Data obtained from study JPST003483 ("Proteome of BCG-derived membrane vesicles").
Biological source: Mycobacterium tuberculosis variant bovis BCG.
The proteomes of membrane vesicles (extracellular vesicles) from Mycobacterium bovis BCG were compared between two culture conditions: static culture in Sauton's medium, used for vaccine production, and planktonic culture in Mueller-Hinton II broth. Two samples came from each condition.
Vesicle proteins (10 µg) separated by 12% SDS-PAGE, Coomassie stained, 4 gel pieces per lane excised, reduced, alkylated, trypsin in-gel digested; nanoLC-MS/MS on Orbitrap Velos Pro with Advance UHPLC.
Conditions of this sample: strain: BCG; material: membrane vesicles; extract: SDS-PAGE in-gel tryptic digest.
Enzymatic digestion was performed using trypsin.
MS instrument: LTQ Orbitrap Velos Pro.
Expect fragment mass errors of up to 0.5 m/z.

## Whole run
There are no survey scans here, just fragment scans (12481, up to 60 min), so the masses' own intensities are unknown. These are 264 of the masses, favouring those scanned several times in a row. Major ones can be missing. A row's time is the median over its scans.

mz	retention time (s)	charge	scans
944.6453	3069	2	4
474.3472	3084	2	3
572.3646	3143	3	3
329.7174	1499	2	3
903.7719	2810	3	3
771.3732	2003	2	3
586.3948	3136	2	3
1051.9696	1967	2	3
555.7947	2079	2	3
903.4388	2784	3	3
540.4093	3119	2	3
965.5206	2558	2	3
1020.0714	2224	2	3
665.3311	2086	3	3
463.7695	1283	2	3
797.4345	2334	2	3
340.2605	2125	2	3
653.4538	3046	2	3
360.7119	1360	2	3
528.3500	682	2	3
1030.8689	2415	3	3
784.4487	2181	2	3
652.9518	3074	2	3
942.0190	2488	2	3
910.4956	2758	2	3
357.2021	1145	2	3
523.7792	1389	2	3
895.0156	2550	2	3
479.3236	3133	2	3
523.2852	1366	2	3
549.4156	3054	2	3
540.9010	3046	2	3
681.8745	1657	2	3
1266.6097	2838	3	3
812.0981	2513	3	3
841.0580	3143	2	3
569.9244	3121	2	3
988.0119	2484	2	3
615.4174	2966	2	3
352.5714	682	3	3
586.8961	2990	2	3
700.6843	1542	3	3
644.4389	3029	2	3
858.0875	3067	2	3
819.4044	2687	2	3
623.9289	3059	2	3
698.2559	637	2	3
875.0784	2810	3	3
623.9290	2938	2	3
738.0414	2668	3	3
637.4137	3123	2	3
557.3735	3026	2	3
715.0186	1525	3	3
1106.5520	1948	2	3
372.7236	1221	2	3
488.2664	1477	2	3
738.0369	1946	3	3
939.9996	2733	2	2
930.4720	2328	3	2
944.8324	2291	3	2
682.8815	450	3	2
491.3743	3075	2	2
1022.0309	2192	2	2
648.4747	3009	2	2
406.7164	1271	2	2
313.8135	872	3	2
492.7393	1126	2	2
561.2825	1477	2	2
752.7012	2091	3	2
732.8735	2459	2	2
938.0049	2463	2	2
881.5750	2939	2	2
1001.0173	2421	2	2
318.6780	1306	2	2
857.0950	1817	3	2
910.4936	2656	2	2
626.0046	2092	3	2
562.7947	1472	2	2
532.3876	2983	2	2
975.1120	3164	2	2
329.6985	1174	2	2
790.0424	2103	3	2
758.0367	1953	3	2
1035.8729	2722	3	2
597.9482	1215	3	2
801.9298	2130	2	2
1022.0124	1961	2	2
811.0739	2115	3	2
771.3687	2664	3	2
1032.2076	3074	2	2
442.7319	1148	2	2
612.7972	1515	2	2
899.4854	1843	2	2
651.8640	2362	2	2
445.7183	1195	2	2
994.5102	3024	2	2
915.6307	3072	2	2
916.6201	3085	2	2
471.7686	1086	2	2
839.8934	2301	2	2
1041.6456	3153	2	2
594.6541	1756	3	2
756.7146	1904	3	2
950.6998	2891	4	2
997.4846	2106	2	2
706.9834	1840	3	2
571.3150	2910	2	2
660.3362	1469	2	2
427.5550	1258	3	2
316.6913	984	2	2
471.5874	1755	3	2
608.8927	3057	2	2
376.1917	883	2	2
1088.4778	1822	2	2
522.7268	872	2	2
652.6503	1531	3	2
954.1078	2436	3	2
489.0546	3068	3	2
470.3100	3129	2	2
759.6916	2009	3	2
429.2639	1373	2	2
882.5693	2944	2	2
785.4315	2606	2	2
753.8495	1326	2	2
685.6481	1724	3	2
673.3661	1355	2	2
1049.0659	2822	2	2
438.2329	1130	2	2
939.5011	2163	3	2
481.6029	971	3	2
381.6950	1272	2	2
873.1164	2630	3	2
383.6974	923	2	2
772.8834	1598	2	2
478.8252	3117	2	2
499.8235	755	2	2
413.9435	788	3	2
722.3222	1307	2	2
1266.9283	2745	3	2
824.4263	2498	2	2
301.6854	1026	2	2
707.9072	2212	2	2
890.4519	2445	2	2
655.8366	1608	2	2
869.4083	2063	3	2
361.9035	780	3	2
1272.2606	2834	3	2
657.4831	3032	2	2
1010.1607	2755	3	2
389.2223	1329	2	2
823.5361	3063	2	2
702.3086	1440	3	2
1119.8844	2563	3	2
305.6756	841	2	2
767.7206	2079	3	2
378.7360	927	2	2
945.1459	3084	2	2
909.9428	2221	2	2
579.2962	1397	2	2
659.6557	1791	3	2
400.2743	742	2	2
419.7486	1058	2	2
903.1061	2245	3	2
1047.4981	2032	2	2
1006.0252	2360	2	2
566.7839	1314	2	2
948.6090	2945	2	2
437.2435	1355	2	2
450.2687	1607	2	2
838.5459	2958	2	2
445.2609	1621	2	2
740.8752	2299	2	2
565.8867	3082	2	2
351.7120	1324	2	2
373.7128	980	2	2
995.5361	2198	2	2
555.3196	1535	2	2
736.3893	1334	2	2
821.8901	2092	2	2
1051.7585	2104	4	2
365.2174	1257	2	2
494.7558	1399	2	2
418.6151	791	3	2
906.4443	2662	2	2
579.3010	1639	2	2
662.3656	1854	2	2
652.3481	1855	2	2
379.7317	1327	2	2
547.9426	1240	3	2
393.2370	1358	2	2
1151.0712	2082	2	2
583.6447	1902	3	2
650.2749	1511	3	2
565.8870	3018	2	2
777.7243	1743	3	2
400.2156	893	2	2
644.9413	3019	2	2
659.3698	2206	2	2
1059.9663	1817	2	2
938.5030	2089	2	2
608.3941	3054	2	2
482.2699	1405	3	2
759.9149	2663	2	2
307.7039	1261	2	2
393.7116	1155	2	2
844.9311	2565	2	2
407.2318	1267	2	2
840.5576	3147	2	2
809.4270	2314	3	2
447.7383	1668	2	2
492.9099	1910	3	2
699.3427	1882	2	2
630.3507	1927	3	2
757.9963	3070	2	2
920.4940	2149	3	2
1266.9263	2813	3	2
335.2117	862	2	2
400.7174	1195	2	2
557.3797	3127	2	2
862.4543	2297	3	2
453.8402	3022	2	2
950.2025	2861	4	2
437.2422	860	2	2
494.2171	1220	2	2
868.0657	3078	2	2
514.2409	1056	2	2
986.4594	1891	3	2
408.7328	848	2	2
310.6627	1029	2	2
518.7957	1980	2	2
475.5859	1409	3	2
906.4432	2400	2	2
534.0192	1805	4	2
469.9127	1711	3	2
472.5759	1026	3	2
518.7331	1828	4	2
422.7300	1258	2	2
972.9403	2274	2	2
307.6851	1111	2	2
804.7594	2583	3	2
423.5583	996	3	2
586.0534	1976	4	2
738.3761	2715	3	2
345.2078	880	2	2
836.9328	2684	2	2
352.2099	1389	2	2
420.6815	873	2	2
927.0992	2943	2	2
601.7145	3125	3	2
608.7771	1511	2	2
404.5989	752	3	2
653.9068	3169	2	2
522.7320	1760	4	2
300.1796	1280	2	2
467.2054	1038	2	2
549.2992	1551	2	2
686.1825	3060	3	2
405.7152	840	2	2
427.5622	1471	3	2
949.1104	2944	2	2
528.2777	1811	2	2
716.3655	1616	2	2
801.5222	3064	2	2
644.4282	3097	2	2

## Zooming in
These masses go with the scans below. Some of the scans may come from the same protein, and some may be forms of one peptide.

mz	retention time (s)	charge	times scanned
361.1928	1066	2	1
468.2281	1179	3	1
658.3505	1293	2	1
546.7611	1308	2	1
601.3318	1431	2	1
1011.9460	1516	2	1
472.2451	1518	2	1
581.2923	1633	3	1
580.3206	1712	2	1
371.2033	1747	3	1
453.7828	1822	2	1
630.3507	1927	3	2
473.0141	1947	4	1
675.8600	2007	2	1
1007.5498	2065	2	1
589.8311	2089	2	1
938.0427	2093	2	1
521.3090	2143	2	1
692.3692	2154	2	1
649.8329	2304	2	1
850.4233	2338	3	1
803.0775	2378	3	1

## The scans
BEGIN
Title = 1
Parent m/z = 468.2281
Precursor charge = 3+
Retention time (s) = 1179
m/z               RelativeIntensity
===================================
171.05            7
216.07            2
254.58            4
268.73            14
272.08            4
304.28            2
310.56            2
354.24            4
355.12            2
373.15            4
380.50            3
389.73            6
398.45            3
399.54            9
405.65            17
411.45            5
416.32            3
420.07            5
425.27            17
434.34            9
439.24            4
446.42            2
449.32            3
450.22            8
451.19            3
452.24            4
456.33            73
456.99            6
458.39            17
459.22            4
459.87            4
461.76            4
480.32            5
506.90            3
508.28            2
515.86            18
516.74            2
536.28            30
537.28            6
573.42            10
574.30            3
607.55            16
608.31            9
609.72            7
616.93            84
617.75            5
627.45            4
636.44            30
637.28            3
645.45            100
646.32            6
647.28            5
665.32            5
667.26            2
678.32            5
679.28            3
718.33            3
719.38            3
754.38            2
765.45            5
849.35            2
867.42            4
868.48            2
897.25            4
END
Annotation:
  439.24 y3
  536.28 y4
  268.73 y4^2+
  607.55 y5
  678.32 y6
  765.45 y7
  480.32 y9^2+
  515.86 y10^2+
  573.42 y11^2+
  616.93 y12^2+
  645.45 y13^2+
  171.05 b2
  373.15 b4
  867.42 b10
  434.34 b10^2+
  405.65 y12-H2O^3+
  636.44 y13-H2O^2+
  425.27 b10-H2O^2+
  537.28 y4 13C
  868.48 b10 13C
Proposed peptides:
#1 LGSDAGHSAAPTYR 99%

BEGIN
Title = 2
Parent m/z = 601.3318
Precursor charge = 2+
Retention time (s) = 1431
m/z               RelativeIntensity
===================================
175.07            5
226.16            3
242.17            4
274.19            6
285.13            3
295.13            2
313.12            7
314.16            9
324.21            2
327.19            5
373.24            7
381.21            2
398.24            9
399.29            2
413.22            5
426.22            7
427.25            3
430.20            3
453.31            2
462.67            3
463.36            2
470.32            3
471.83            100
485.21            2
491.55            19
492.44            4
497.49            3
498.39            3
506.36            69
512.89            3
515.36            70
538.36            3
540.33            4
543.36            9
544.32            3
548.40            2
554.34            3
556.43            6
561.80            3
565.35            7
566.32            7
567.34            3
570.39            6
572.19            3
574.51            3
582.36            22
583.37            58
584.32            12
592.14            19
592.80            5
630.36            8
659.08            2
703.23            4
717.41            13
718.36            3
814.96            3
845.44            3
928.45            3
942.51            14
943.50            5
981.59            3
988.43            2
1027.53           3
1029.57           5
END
Annotation:
  175.07 y1
  274.19 y2
  373.24 y3
  543.36 y5
  630.36 y6
  717.41 y7
  845.44 y8
  942.51 y9
  471.83 y9^2+
  1029.57 y10
  515.36 y10^2+
  485.21 b5
  572.19 b6
  928.45 b10
  1027.53 b11
  506.36 y10-H2O^2+
  242.17 b3-H2O
  554.34 b6-H2O
  592.14 p-H2O^2+
  718.36 y7 13C
  943.50 y9 13C
Proposed peptides:
#1 ATSPQSSGLVVR 99%

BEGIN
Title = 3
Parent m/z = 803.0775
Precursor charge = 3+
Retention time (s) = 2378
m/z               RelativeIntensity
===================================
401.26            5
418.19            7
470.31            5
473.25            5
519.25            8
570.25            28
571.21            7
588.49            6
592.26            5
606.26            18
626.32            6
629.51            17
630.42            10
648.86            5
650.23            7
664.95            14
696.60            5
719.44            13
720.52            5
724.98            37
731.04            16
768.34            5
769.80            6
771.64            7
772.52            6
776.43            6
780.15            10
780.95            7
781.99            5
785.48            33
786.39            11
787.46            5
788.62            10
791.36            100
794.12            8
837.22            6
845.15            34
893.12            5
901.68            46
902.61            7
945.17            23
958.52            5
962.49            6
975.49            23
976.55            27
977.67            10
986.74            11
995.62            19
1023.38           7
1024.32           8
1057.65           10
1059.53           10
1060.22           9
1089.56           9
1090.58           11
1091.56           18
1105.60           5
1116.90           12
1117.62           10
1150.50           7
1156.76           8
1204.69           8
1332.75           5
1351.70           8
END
Annotation:
  418.19 y4
  519.25 y5
  606.26 y6
  719.44 y7
  962.49 y9
  1150.50 y11
  626.32 y12^2+
  724.98 y14^2+
  1090.58 y20^2+
  470.31 b4
  958.52 b8
  1057.65 b9
  1156.76 b10
  629.51 b11^2+
  845.15 b15^2+
  901.68 b16^2+
  945.17 b17^2+
  995.62 b18^2+
  1024.32 b19^2+
  1059.53 b20^2+
  1116.90 b21^2+
  401.26 y4-NH3
  986.74 b18-H2O^2+
  720.52 y7 13C
Proposed peptides:
#1 KVIEPYDIVVTGMNELSTGADR 99%

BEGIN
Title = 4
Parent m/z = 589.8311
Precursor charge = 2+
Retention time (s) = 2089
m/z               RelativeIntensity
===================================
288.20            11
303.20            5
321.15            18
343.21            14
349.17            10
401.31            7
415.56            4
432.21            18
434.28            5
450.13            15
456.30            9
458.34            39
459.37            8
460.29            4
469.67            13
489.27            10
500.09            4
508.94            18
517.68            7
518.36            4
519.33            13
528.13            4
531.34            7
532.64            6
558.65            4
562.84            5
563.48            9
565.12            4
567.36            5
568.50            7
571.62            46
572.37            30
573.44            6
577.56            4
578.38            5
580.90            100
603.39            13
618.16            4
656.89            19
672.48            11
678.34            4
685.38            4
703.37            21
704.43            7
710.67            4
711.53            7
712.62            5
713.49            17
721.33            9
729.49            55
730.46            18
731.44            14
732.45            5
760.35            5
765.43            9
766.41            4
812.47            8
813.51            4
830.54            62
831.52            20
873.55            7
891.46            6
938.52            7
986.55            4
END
Annotation:
  288.20 y2
  401.31 y3
  458.34 y4
  672.48 y6
  729.49 y7
  830.54 y8
  349.17 b4
  450.13 b5
  721.33 b8
  891.46 b10
  711.53 y7-H2O
  812.47 y8-H2O
  508.94 y10-H2O^2+
  432.21 b5-H2O
  703.37 b8-H2O
  760.35 b9-H2O
  873.55 b10-H2O
  986.55 b11-H2O
  321.15 a4
  489.27 b6-H2O or y9^2+
  580.90 p-H2O^2+
  459.37 y4 13C
  704.43 b8-H2O 13C
  730.46 y7 13C
  831.52 y8 13C
Proposed peptides:
#1 GSGFTGTLGLLR 99%

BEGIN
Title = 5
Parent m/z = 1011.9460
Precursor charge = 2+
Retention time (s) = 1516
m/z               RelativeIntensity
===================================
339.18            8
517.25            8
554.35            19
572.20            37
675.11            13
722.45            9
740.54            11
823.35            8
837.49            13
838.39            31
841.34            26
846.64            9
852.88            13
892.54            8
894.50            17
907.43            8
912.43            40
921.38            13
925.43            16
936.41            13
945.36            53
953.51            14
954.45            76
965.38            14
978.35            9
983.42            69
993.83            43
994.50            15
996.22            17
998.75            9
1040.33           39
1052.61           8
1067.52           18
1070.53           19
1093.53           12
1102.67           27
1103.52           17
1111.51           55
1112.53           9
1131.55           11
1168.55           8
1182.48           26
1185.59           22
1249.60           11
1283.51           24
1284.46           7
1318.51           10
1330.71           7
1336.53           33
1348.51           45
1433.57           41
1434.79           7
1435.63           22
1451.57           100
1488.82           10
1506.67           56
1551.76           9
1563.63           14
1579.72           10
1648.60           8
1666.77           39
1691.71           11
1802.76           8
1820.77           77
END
Annotation:
  517.25 y6
  838.39 y9
  953.51 y10
  1040.33 y11
  1111.51 y12
  1182.48 y13
  1283.51 y14
  1451.57 y16
  1579.72 y17
  1666.77 y18
  572.20 b5
  740.54 b7
  841.34 b8
  912.43 b9
  983.42 b10
  1070.53 b11
  1185.59 b12
  1348.51 b13
  1435.63 b14
  1506.67 b15
  1563.63 b16
  1691.71 b18
  1820.77 b19
  1093.53 y12-H2O
  1648.60 y18-H2O
  339.18 b3-H2O
  554.35 b5-H2O
  722.45 b7-H2O
  823.35 b8-H2O
  894.50 b9-H2O
  965.38 b10-H2O
  1052.61 b11-H2O
  1168.55 b12-NH3
  1330.71 b13-H2O
  1802.76 b19-H2O
  1112.53 y12 13C
  1284.46 y14 13C
Proposed peptides:
#1 EQVSQPATAASDYSAGGAESP 99%

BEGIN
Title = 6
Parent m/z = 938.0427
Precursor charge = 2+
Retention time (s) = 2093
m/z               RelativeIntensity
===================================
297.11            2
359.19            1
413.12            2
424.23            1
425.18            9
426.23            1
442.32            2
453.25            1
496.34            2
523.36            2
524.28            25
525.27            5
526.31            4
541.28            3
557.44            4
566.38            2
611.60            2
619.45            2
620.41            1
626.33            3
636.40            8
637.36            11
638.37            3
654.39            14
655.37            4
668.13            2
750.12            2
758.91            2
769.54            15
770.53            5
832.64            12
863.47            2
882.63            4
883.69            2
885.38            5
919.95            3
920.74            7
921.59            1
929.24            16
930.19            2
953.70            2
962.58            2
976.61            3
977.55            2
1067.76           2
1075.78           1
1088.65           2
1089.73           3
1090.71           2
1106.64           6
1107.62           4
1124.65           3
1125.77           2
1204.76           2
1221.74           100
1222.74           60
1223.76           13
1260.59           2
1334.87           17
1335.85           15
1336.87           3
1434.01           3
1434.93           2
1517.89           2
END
Annotation:
  557.44 y5
  769.54 y7
  882.63 y8
  953.70 y9
  1124.65 y11
  1221.74 y12
  1334.87 y13
  1434.01 y14
  541.28 b6
  654.39 b7
  1106.64 b12
  1204.76 y12-NH3
  424.23 b5-H2O
  425.18 b5-NH3
  523.36 b6-H2O
  524.28 b6-NH3
  636.40 b7-H2O
  637.36 b7-NH3
  976.61 b11-NH3
  1088.65 b12-H2O
  1089.73 b12-NH3
  626.33 a7
  929.24 p-H2O^2+
  426.23 b5-NH3 13C
  525.27 b6-NH3 13C
  638.37 b7-NH3 13C
  770.53 y7 13C
  883.69 y8 13C
  977.55 b11-NH3 13C
  1090.71 b12-NH3 13C
  1125.77 y11 13C
  1222.74 y12 13C
  1335.85 y13 13C
  1434.93 y14 13C
Proposed peptides:
#1 QGGAQVLPGNALPDVVVIK 99%

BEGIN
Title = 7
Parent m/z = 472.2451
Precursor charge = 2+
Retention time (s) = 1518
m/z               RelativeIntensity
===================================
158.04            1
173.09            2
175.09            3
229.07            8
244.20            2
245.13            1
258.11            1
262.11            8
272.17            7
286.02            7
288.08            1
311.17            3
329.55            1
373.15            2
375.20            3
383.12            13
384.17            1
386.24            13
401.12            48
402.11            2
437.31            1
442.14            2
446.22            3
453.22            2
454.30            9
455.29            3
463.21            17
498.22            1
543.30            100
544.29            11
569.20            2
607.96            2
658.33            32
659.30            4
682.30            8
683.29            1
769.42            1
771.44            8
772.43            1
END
Annotation:
  175.09 y1
  262.11 y2
  375.20 y3
  446.22 y4
  543.30 y5
  272.17 y5^2+
  658.33 y6
  771.44 y7
  386.24 y7^2+
  286.02 b3
  401.12 b4
  498.22 b5
  569.20 b6
  682.30 b7
  383.12 b4-H2O
  463.21 p-H2O^2+
  384.17 b4-H2O 13C
  402.11 b4 13C
  544.29 y5 13C
  659.30 y6 13C
  683.29 b7 13C
  772.43 y7 13C
Proposed peptides:
#1 GDLDPALSR 99%

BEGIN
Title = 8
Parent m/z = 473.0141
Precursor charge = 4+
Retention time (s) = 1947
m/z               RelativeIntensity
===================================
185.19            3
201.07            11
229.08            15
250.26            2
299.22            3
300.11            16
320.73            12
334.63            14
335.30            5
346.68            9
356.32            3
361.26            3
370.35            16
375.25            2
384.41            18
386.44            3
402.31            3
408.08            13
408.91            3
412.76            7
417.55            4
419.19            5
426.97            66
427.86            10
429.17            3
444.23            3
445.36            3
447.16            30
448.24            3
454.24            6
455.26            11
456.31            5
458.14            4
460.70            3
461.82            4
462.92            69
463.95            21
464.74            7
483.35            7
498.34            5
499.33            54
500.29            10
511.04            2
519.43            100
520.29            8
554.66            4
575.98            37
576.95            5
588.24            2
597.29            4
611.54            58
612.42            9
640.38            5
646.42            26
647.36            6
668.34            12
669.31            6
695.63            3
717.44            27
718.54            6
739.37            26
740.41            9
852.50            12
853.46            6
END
Annotation:
  498.34 y4
  740.41 y6
  462.92 y8^2+
  519.43 y9^2+
  346.68 y9^3+
  575.98 y10^2+
  384.41 y10^3+
  611.54 y11^2+
  408.08 y11^3+
  229.08 b2
  597.29 b5
  668.34 b6
  334.63 b6^2+
  739.37 b7
  370.35 b7^2+
  852.50 b8
  426.97 b8^2+
  201.07 a2
  640.38 a6
  669.31 b6 13C
Proposed peptides:
#1 DLRDPAALIAINQVSHR 99%

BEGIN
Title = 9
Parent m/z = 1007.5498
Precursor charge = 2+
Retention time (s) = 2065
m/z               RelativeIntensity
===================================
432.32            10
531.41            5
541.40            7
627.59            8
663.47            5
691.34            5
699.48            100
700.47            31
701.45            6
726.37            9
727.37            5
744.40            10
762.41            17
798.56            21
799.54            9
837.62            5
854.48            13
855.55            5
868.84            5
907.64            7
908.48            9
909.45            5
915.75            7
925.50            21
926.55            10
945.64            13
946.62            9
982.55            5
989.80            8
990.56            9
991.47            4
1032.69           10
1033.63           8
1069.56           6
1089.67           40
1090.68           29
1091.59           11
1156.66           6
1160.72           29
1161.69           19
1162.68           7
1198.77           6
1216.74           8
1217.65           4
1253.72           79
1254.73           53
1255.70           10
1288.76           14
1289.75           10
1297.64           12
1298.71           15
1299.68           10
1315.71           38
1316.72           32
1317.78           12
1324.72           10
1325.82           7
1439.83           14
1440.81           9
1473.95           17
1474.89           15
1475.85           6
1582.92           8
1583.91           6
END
Annotation:
  432.32 y4
  531.41 y5
  699.48 y7
  798.56 y8
  945.64 y9
  1032.69 y10
  1089.67 y11
  1160.72 y12
  1288.76 y13
  1473.95 y15
  915.75 y18^2+
  541.40 b5
  726.37 b7
  854.48 b8
  925.50 b9
  982.55 b10
  1069.56 b11
  1216.74 b12
  1315.71 b13
  1582.92 b16
  907.64 b9-H2O
  908.48 b9-NH3
  1198.77 b12-H2O
  1297.64 b13-H2O
  1298.71 b13-NH3
  700.47 y7 13C
  727.37 b7 13C
  799.54 y8 13C
  855.55 b8 13C
  909.45 b9-NH3 13C
  926.55 b9 13C
  946.62 y9 13C
  1033.63 y10 13C
  1090.68 y11 13C
  1161.69 y12 13C
  1217.65 b12 13C
  1289.75 y13 13C
  1299.68 b13-NH3 13C
  1316.72 b13 13C
  1474.89 y15 13C
  1583.91 b16 13C
Proposed peptides:
#1 LADQLGQQAGSFVPAVTAIK 99%

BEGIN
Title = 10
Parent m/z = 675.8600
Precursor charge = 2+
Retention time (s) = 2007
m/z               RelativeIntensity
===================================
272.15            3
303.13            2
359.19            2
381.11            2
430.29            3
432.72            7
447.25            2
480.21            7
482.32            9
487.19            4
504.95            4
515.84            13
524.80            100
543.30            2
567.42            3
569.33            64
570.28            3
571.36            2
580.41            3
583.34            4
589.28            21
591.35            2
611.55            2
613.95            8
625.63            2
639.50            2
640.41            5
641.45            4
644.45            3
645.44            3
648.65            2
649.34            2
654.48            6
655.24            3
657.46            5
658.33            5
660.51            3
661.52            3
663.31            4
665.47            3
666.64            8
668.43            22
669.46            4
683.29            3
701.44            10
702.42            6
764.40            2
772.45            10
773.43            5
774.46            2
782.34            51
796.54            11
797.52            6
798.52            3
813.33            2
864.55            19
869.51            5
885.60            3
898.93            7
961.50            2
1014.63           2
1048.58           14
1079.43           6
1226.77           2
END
Annotation:
  272.15 y2
  482.32 y4
  569.33 y5
  668.43 y6
  864.55 y8
  1048.58 y10
  524.80 y10^2+
  589.28 y11^2+
  303.13 b2
  487.19 b4
  683.29 b6
  782.34 b7
  869.51 b8
  1079.43 b10
  515.84 y10-H2O^2+
  764.40 b7-H2O
  570.28 y5 13C
  669.46 y6 13C
Proposed peptides:
#1 (ac)-MEPSPVVSPLPR 99%

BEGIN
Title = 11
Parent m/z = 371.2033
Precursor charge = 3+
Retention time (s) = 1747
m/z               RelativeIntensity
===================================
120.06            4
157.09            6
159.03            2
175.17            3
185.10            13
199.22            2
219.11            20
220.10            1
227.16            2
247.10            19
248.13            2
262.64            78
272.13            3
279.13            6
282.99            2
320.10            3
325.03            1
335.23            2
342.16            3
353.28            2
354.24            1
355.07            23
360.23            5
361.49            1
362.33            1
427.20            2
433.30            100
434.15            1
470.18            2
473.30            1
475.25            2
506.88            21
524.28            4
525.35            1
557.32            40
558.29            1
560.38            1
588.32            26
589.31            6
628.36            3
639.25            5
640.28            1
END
Annotation:
  175.17 y1
  524.28 y4
  262.64 y4^2+
  639.25 y5
  320.10 y5^2+
  433.30 y7^2+
  506.88 y8^2+
  247.10 b2
  360.23 b3
  473.30 b4
  588.32 b5
  157.09 y1-H2O
  272.13 y2-H2O
  342.16 b3-H2O
  219.11 a2
  120.06 imm(F)
  525.35 y4 13C
  589.31 b5 13C
  640.28 y5 13C
Proposed peptides:
#1 VFLIDPHDR 99%

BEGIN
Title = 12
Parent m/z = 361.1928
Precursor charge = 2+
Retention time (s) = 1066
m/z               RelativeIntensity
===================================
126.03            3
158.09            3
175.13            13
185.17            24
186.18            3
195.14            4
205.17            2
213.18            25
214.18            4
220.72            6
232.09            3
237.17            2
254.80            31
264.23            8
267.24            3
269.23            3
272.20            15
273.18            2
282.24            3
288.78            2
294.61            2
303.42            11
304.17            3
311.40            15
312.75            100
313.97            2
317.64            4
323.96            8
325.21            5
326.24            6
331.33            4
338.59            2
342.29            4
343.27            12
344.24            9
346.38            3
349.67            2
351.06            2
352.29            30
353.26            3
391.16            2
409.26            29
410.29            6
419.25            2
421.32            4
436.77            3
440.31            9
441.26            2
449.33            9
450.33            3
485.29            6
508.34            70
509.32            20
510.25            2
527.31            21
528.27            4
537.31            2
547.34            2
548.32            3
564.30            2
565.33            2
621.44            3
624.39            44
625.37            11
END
Annotation:
  175.13 y1
  440.31 y4
  527.31 y5
  624.39 y6
  312.75 y6^2+
  195.14 b2
  282.24 b3
  419.25 b4
  547.34 b6
  264.23 b3-H2O
  352.29 p-H2O^2+
  441.26 y4 13C
  528.27 y5 13C
  625.37 y6 13C
Proposed peptides:
#1 PPSHAGR 99%

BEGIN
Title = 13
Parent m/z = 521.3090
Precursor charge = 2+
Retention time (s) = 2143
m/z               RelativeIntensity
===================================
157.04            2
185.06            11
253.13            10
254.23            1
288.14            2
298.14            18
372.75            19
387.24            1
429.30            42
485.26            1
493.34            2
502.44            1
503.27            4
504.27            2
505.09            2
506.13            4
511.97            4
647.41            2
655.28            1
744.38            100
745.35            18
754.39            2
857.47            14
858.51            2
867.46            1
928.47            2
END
Annotation:
  288.14 y2
  387.24 y3
  744.38 y6
  372.75 y6^2+
  857.47 y7
  429.30 y7^2+
  185.06 b2
  298.14 b3
  655.28 b6
  754.39 b7
  867.46 b8
  506.13 b5-H2O
  745.35 y6 13C
  858.51 y7 13C
Proposed peptides:
#1 LALPEMVLR 99%

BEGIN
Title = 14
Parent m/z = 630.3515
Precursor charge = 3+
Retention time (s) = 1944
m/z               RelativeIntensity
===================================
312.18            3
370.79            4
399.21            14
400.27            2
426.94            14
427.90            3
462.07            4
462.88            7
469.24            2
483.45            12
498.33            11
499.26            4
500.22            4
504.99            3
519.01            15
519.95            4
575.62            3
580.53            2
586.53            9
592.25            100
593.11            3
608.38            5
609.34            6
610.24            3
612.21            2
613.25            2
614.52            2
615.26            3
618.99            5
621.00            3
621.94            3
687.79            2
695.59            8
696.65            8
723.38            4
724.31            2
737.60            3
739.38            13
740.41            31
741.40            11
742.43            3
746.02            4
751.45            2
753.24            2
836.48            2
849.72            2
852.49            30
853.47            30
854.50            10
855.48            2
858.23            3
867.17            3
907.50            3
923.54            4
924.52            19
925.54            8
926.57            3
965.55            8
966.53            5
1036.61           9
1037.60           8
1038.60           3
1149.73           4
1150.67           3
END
The same neutral mass as scan 8, at another charge and at about the same time. The peaks in common include that scan's b7, b8, b8^2+, y4, y6 and y8^2+.
Annotation:
  312.18 y2
  399.21 y3
  498.33 y4
  740.41 y6
  853.47 y7
  924.52 y8
  462.88 y8^2+
  695.59 y13^2+
  592.25 y16^3+
  500.22 b4
  739.38 b7
  852.49 b8
  426.94 b8^2+
  965.55 b9
  483.45 b9^2+
  1036.61 b10
  519.01 b10^2+
  1149.73 b11
  696.65 b13^2+
  746.02 b14^2+
  608.38 y5-H2O
  609.34 y5-NH3
  723.38 y6-NH3
  836.48 y7-NH3
  907.50 y8-NH3
  400.27 y3 13C
  499.26 y4 13C
  610.24 y5-NH3 13C
  724.31 y6-NH3 13C
  741.40 y6 13C
  854.50 y7 13C
  925.54 y8 13C
  966.53 b9 13C
Proposed peptides:
#1 DLRDPAALIAINQVSHR 99%

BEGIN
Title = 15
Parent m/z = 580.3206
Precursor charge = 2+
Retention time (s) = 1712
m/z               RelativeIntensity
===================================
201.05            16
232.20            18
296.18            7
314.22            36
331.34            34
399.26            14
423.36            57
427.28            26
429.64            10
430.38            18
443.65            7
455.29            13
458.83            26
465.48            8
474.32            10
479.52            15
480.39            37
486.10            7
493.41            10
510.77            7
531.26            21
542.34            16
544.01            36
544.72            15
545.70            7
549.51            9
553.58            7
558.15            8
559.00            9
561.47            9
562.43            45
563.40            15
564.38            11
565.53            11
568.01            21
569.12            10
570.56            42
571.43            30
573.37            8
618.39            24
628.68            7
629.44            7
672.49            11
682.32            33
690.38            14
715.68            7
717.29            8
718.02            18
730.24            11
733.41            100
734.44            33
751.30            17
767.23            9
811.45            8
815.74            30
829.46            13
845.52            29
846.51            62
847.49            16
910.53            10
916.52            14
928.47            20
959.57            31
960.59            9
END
Annotation:
  232.20 y2
  331.34 y3
  430.38 y4
  531.26 y5
  618.39 y6
  733.41 y7
  846.51 y8
  959.57 y9
  480.39 y9^2+
  201.05 b2
  314.22 b3
  427.28 b4
  542.34 b5
  629.44 b6
  730.24 b7
  829.46 b8
  928.47 b9
  296.18 b3-H2O
  811.45 b8-H2O
  910.53 b9-H2O
  399.26 a4
  734.44 y7 13C
  847.49 y8 13C
  960.59 y9 13C
Proposed peptides:
#1 AELIDSTVVGR 99%

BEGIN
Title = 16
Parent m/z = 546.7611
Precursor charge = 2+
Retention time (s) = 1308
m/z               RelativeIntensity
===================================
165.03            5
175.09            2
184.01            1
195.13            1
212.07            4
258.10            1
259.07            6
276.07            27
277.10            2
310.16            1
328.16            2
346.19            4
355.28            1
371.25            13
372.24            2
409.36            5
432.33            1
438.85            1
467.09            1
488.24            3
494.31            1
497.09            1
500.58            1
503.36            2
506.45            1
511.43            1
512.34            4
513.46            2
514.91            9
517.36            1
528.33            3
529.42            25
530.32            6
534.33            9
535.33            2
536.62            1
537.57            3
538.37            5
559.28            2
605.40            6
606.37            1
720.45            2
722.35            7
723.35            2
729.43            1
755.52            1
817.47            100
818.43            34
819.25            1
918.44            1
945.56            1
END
Annotation:
  175.09 y1
  371.25 y3
  534.33 y4
  605.40 y5
  817.47 y7
  409.36 y7^2+
  276.07 b2
  488.24 b4
  559.28 b5
  722.35 b6
  259.07 b2-NH3
  372.24 y3 13C
  535.33 y4 13C
  606.37 y5 13C
  723.35 b6 13C
  818.43 y7 13C
Proposed peptides:
#1 M(ox)QPDAYPVR 99%

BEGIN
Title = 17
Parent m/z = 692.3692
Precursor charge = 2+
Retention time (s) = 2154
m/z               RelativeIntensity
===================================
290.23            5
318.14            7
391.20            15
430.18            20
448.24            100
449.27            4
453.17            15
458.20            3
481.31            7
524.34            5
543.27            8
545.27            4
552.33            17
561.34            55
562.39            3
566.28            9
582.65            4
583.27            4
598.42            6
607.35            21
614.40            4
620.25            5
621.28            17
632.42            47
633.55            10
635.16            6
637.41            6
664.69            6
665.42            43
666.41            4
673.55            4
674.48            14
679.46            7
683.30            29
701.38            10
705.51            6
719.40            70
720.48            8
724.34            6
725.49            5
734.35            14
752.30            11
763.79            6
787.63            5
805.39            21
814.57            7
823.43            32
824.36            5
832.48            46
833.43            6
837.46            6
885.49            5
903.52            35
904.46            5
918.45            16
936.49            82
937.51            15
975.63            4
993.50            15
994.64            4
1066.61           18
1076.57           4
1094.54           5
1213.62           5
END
Annotation:
  391.20 y3
  448.24 y4
  561.34 y5
  632.42 y6
  719.40 y7
  832.48 y8
  903.52 y9
  1066.61 y10
  1213.62 y11
  607.35 y11^2+
  318.14 b3
  481.31 b4
  552.33 b5
  665.42 b6
  752.30 b7
  823.43 b8
  936.49 b9
  993.50 b10
  1094.54 b11
  430.18 y4-H2O
  543.27 y5-H2O
  614.40 y6-H2O
  701.38 y7-H2O
  885.49 y9-H2O
  734.35 b7-H2O
  805.39 b8-H2O
  918.45 b9-H2O
  975.63 b10-H2O
  1076.57 b11-H2O
  524.34 a5
  637.41 a6
  683.30 p-H2O^2+
  449.27 y4 13C
  562.39 y5 13C
  633.55 y6 13C
  666.41 b6 13C
  720.48 y7 13C
  824.36 b8 13C
  833.43 y8 13C
  904.46 y9 13C
  937.51 b9 13C
  994.64 b10 13C
Proposed peptides:
#1 VAFYALSALGTDR 99%

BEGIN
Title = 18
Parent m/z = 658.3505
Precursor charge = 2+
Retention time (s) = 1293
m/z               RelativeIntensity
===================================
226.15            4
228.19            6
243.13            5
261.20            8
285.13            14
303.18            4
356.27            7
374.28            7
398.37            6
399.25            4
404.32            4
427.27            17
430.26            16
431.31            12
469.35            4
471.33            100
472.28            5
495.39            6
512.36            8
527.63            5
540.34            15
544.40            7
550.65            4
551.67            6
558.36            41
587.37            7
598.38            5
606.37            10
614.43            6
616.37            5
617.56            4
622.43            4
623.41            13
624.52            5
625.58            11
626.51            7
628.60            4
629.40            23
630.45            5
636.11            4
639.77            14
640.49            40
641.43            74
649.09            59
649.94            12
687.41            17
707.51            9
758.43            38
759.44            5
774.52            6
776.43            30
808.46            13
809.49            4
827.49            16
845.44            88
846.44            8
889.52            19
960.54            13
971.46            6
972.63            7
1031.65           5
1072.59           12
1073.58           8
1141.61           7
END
Annotation:
  303.18 y2
  374.28 y3
  471.33 y4
  558.36 y5
  629.40 y6
  776.43 y7
  889.52 y8
  960.54 y9
  1031.65 y10
  587.37 y12^2+
  285.13 b4
  427.27 b6
  540.34 b7
  687.41 b8
  758.43 b9
  845.44 b10
  1141.61 b13
  827.49 b10-H2O
  512.36 a7
  649.09 p-H2O^2+
  472.28 y4 13C
  630.45 y6 13C
  846.44 b10 13C
Proposed peptides:
#1 AAAAAAIM(ox)ASPAQR 90%

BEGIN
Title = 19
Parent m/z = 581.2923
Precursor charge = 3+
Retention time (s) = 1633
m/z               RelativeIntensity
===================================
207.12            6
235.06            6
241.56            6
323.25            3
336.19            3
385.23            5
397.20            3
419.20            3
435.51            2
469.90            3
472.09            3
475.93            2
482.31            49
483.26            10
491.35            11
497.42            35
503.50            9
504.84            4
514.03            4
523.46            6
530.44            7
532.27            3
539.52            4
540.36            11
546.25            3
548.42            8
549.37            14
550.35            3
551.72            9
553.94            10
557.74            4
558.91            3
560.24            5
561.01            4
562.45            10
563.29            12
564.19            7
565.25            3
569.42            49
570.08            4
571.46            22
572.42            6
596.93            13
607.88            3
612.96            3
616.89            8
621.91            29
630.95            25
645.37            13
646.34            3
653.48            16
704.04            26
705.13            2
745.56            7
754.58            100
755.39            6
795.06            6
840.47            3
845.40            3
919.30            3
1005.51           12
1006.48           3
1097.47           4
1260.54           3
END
Annotation:
  385.23 y3
  482.31 y4
  645.37 y5
  323.25 y5^2+
  523.46 y8^2+
  596.93 y9^2+
  653.48 y10^2+
  704.04 y11^2+
  754.58 y12^2+
  503.50 y12^3+
  235.06 b2
  336.19 b3
  1097.47 b9
  549.37 b9^2+
  1260.54 b10
  630.95 b10^2+
  497.42 y12-H2O^3+
  551.72 y13-H2O^3+
  419.20 b4-H2O
  532.27 b5-H2O
  540.36 b9-H2O^2+
  621.91 b10-H2O^2+
  207.12 a2
  483.26 y4 13C
  646.34 y5 13C
Proposed peptides:
#1 AYTTLM(ox)RDEYPPLR 99%

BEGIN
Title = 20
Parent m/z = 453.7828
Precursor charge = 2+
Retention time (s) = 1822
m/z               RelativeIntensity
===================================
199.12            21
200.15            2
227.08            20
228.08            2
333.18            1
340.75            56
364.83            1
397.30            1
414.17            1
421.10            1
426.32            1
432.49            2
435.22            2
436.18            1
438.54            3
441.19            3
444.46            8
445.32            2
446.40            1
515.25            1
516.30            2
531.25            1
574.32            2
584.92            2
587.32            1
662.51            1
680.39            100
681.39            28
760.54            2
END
Annotation:
  680.39 y5
  340.75 y5^2+
  227.08 b2
  574.32 b5
  199.12 a2
  444.46 p-H2O^2+
  681.39 y5 13C
Proposed peptides:
#1 LLPHLWK 85%

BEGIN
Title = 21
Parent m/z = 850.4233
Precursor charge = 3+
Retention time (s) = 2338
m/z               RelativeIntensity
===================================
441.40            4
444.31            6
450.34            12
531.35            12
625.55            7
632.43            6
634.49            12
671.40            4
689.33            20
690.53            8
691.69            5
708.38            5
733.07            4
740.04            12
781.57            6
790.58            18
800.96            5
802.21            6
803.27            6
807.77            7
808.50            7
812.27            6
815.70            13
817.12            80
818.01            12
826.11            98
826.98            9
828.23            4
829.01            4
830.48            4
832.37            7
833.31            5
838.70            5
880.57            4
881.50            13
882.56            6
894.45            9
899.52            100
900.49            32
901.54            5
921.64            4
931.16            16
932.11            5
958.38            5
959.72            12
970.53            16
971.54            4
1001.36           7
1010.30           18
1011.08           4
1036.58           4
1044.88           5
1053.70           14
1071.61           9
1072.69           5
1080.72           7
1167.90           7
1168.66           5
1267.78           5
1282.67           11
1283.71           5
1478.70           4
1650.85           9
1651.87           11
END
Annotation:
  444.31 y4
  531.35 y5
  632.43 y6
  689.33 y7
  899.52 y9
  450.34 y9^2+
  970.53 y10
  1071.61 y11
  1267.78 y13
  634.49 y13^2+
  921.64 y17^2+
  708.38 b7
  894.45 b8
  1080.72 b9
  1282.67 b11
  1478.70 b13
  740.04 b13^2+
  790.58 b14^2+
  1650.85 b15
  826.11 b15^2+
  931.16 b17^2+
  959.72 b18^2+
  1010.30 b19^2+
  1053.70 b20^2+
  671.40 y7-H2O
  881.50 y9-H2O
  781.57 b14-H2O^2+
  817.12 b15-H2O^2+
  900.49 y9 13C
  971.54 y10 13C
  1072.69 y11 13C
  1283.71 b11 13C
Proposed peptides:
#1 HVGSVLDWWSDPVTAPLGTSPDGR 99%

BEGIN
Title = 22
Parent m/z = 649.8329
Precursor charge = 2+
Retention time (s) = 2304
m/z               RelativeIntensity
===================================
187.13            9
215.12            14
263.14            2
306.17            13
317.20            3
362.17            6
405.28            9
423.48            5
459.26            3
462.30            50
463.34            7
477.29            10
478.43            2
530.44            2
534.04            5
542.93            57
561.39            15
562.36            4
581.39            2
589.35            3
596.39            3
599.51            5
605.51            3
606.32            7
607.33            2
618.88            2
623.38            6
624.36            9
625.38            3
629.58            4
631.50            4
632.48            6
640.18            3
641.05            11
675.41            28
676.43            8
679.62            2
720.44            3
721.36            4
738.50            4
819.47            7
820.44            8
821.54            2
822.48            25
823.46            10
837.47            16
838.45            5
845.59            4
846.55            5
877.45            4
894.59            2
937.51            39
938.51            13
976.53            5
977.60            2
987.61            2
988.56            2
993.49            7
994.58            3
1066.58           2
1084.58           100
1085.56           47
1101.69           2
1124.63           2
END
Annotation:
  306.17 y2
  405.28 y3
  462.30 y4
  561.39 y5
  675.41 y6
  822.48 y7
  937.51 y8
  1084.58 y9
  542.93 y9^2+
  599.51 y10^2+
  215.12 b2
  362.17 b3
  477.29 b4
  624.36 b5
  738.50 b6
  837.47 b7
  894.59 b8
  993.49 b9
  1124.63 b10
  1066.58 y9-H2O
  459.26 b4-H2O
  606.32 b5-H2O
  720.44 b6-H2O
  721.36 b6-NH3
  819.47 b7-H2O
  820.44 b7-NH3
  877.45 b8-NH3
  976.53 b9-NH3
  187.13 a2
  596.39 a5
  641.05 p-H2O^2+
  463.34 y4 13C
  478.43 b4 13C
  562.36 y5 13C
  607.33 b5-H2O 13C
  625.38 b5 13C
  676.43 y6 13C
  821.54 b7-NH3 13C
  823.46 y7 13C
  838.45 b7 13C
  938.51 y8 13C
  977.60 b9-NH3 13C
  994.58 b9 13C
  1085.56 y9 13C
Proposed peptides:
#1 TLFDFNVGVMR 99%

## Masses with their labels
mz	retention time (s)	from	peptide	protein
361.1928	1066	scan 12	PPSHAGR	Rv0191 (or a close relative)
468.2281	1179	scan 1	LGSDAGHSAAPTYR	mmpL7
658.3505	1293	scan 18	AAAAAAIM(ox)ASPAQR	Rv1217c
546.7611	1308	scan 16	M(ox)QPDAYPVR	DUF4389 domain-containing protein (A0A066RZL1)
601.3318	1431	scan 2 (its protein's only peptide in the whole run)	ATSPQSSGLVVR	Rv0955 (rests on one peptide)
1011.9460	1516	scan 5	EQVSQPATAASDYSAGGAESP	DUF4389 domain-containing protein (A0A066RZL1)
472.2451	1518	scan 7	GDLDPALSR	DUF4389 domain-containing protein (A0A066RZL1)
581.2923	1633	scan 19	AYTTLM(ox)RDEYPPLR	DUF4389 domain-containing protein (A0A066RZL1)
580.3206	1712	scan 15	AELIDSTVVGR	Rv1217c
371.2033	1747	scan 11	VFLIDPHDR	DUF4389 domain-containing protein (A0A066RZL1)
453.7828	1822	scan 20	LLPHLWK	HdeD family acid-resistance protein (A0AB73Y9T4)
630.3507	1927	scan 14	DLRDPAALIAINQVSHR	mmpL7
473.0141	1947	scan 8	DLRDPAALIAINQVSHR	mmpL7
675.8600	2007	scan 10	(ac)-MEPSPVVSPLPR	HdeD family acid-resistance protein (A0AB73Y9T4)
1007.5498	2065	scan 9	LADQLGQQAGSFVPAVTAIK	mmpL7
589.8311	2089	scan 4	GSGFTGTLGLLR	Rv1217c
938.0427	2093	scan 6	QGGAQVLPGNALPDVVVIK	mmpL7
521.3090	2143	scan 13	LALPEMVLR	Rv0191 (or a close relative)
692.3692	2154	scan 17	VAFYALSALGTDR	DUF4389 domain-containing protein (A0A066RZL1)
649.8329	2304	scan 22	TLFDFNVGVMR	DUF4389 domain-containing protein (A0A066RZL1)
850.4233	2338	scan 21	HVGSVLDWWSDPVTAPLGTSPDGR	mmpL7
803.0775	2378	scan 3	KVIEPYDIVVTGMNELSTGADR	mmpL7

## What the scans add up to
- Scans 1, 3, 6, 8, 9, 14 and 21: 6 peptides of Phthiocerol dimycocerosate exporter MmpL7 (mmpL7, P9WJU7). These scans cover residues 133-156, 295-308, 420-438, 442-458, 491-510 and 589-610 of its 920 residues.
- Scans 4, 15 and 18: 3 peptides of Multidrug efflux system permease protein Rv1217c (Rv1217c, O05318). These scans cover residues 20-31, 71-84 and 131-141 of its 548 residues.
- Scans 5, 7, 11, 16, 17, 19 and 22: 7 peptides of DUF4389 domain-containing protein (A4S10_01986, A0A066RZL1). These scans cover residues 1-9, 12-20, 64-74, 79-91, 145-153, 199-212 and 219-239 of its 239 residues.
- Scans 10 and 20: 2 peptides of HdeD family acid-resistance protein (DSJ38_13460, A0AB73Y9T4). These scans cover residues 7-25 of its 195 residues.
- Scans 12 and 13: 2 peptides of Chloramphenicol efflux pump Rv0191 (Rv0191, P9WJX7). These scans cover residues 139-145 and 194-202 of its 413 residues. Each could also come from a close relative.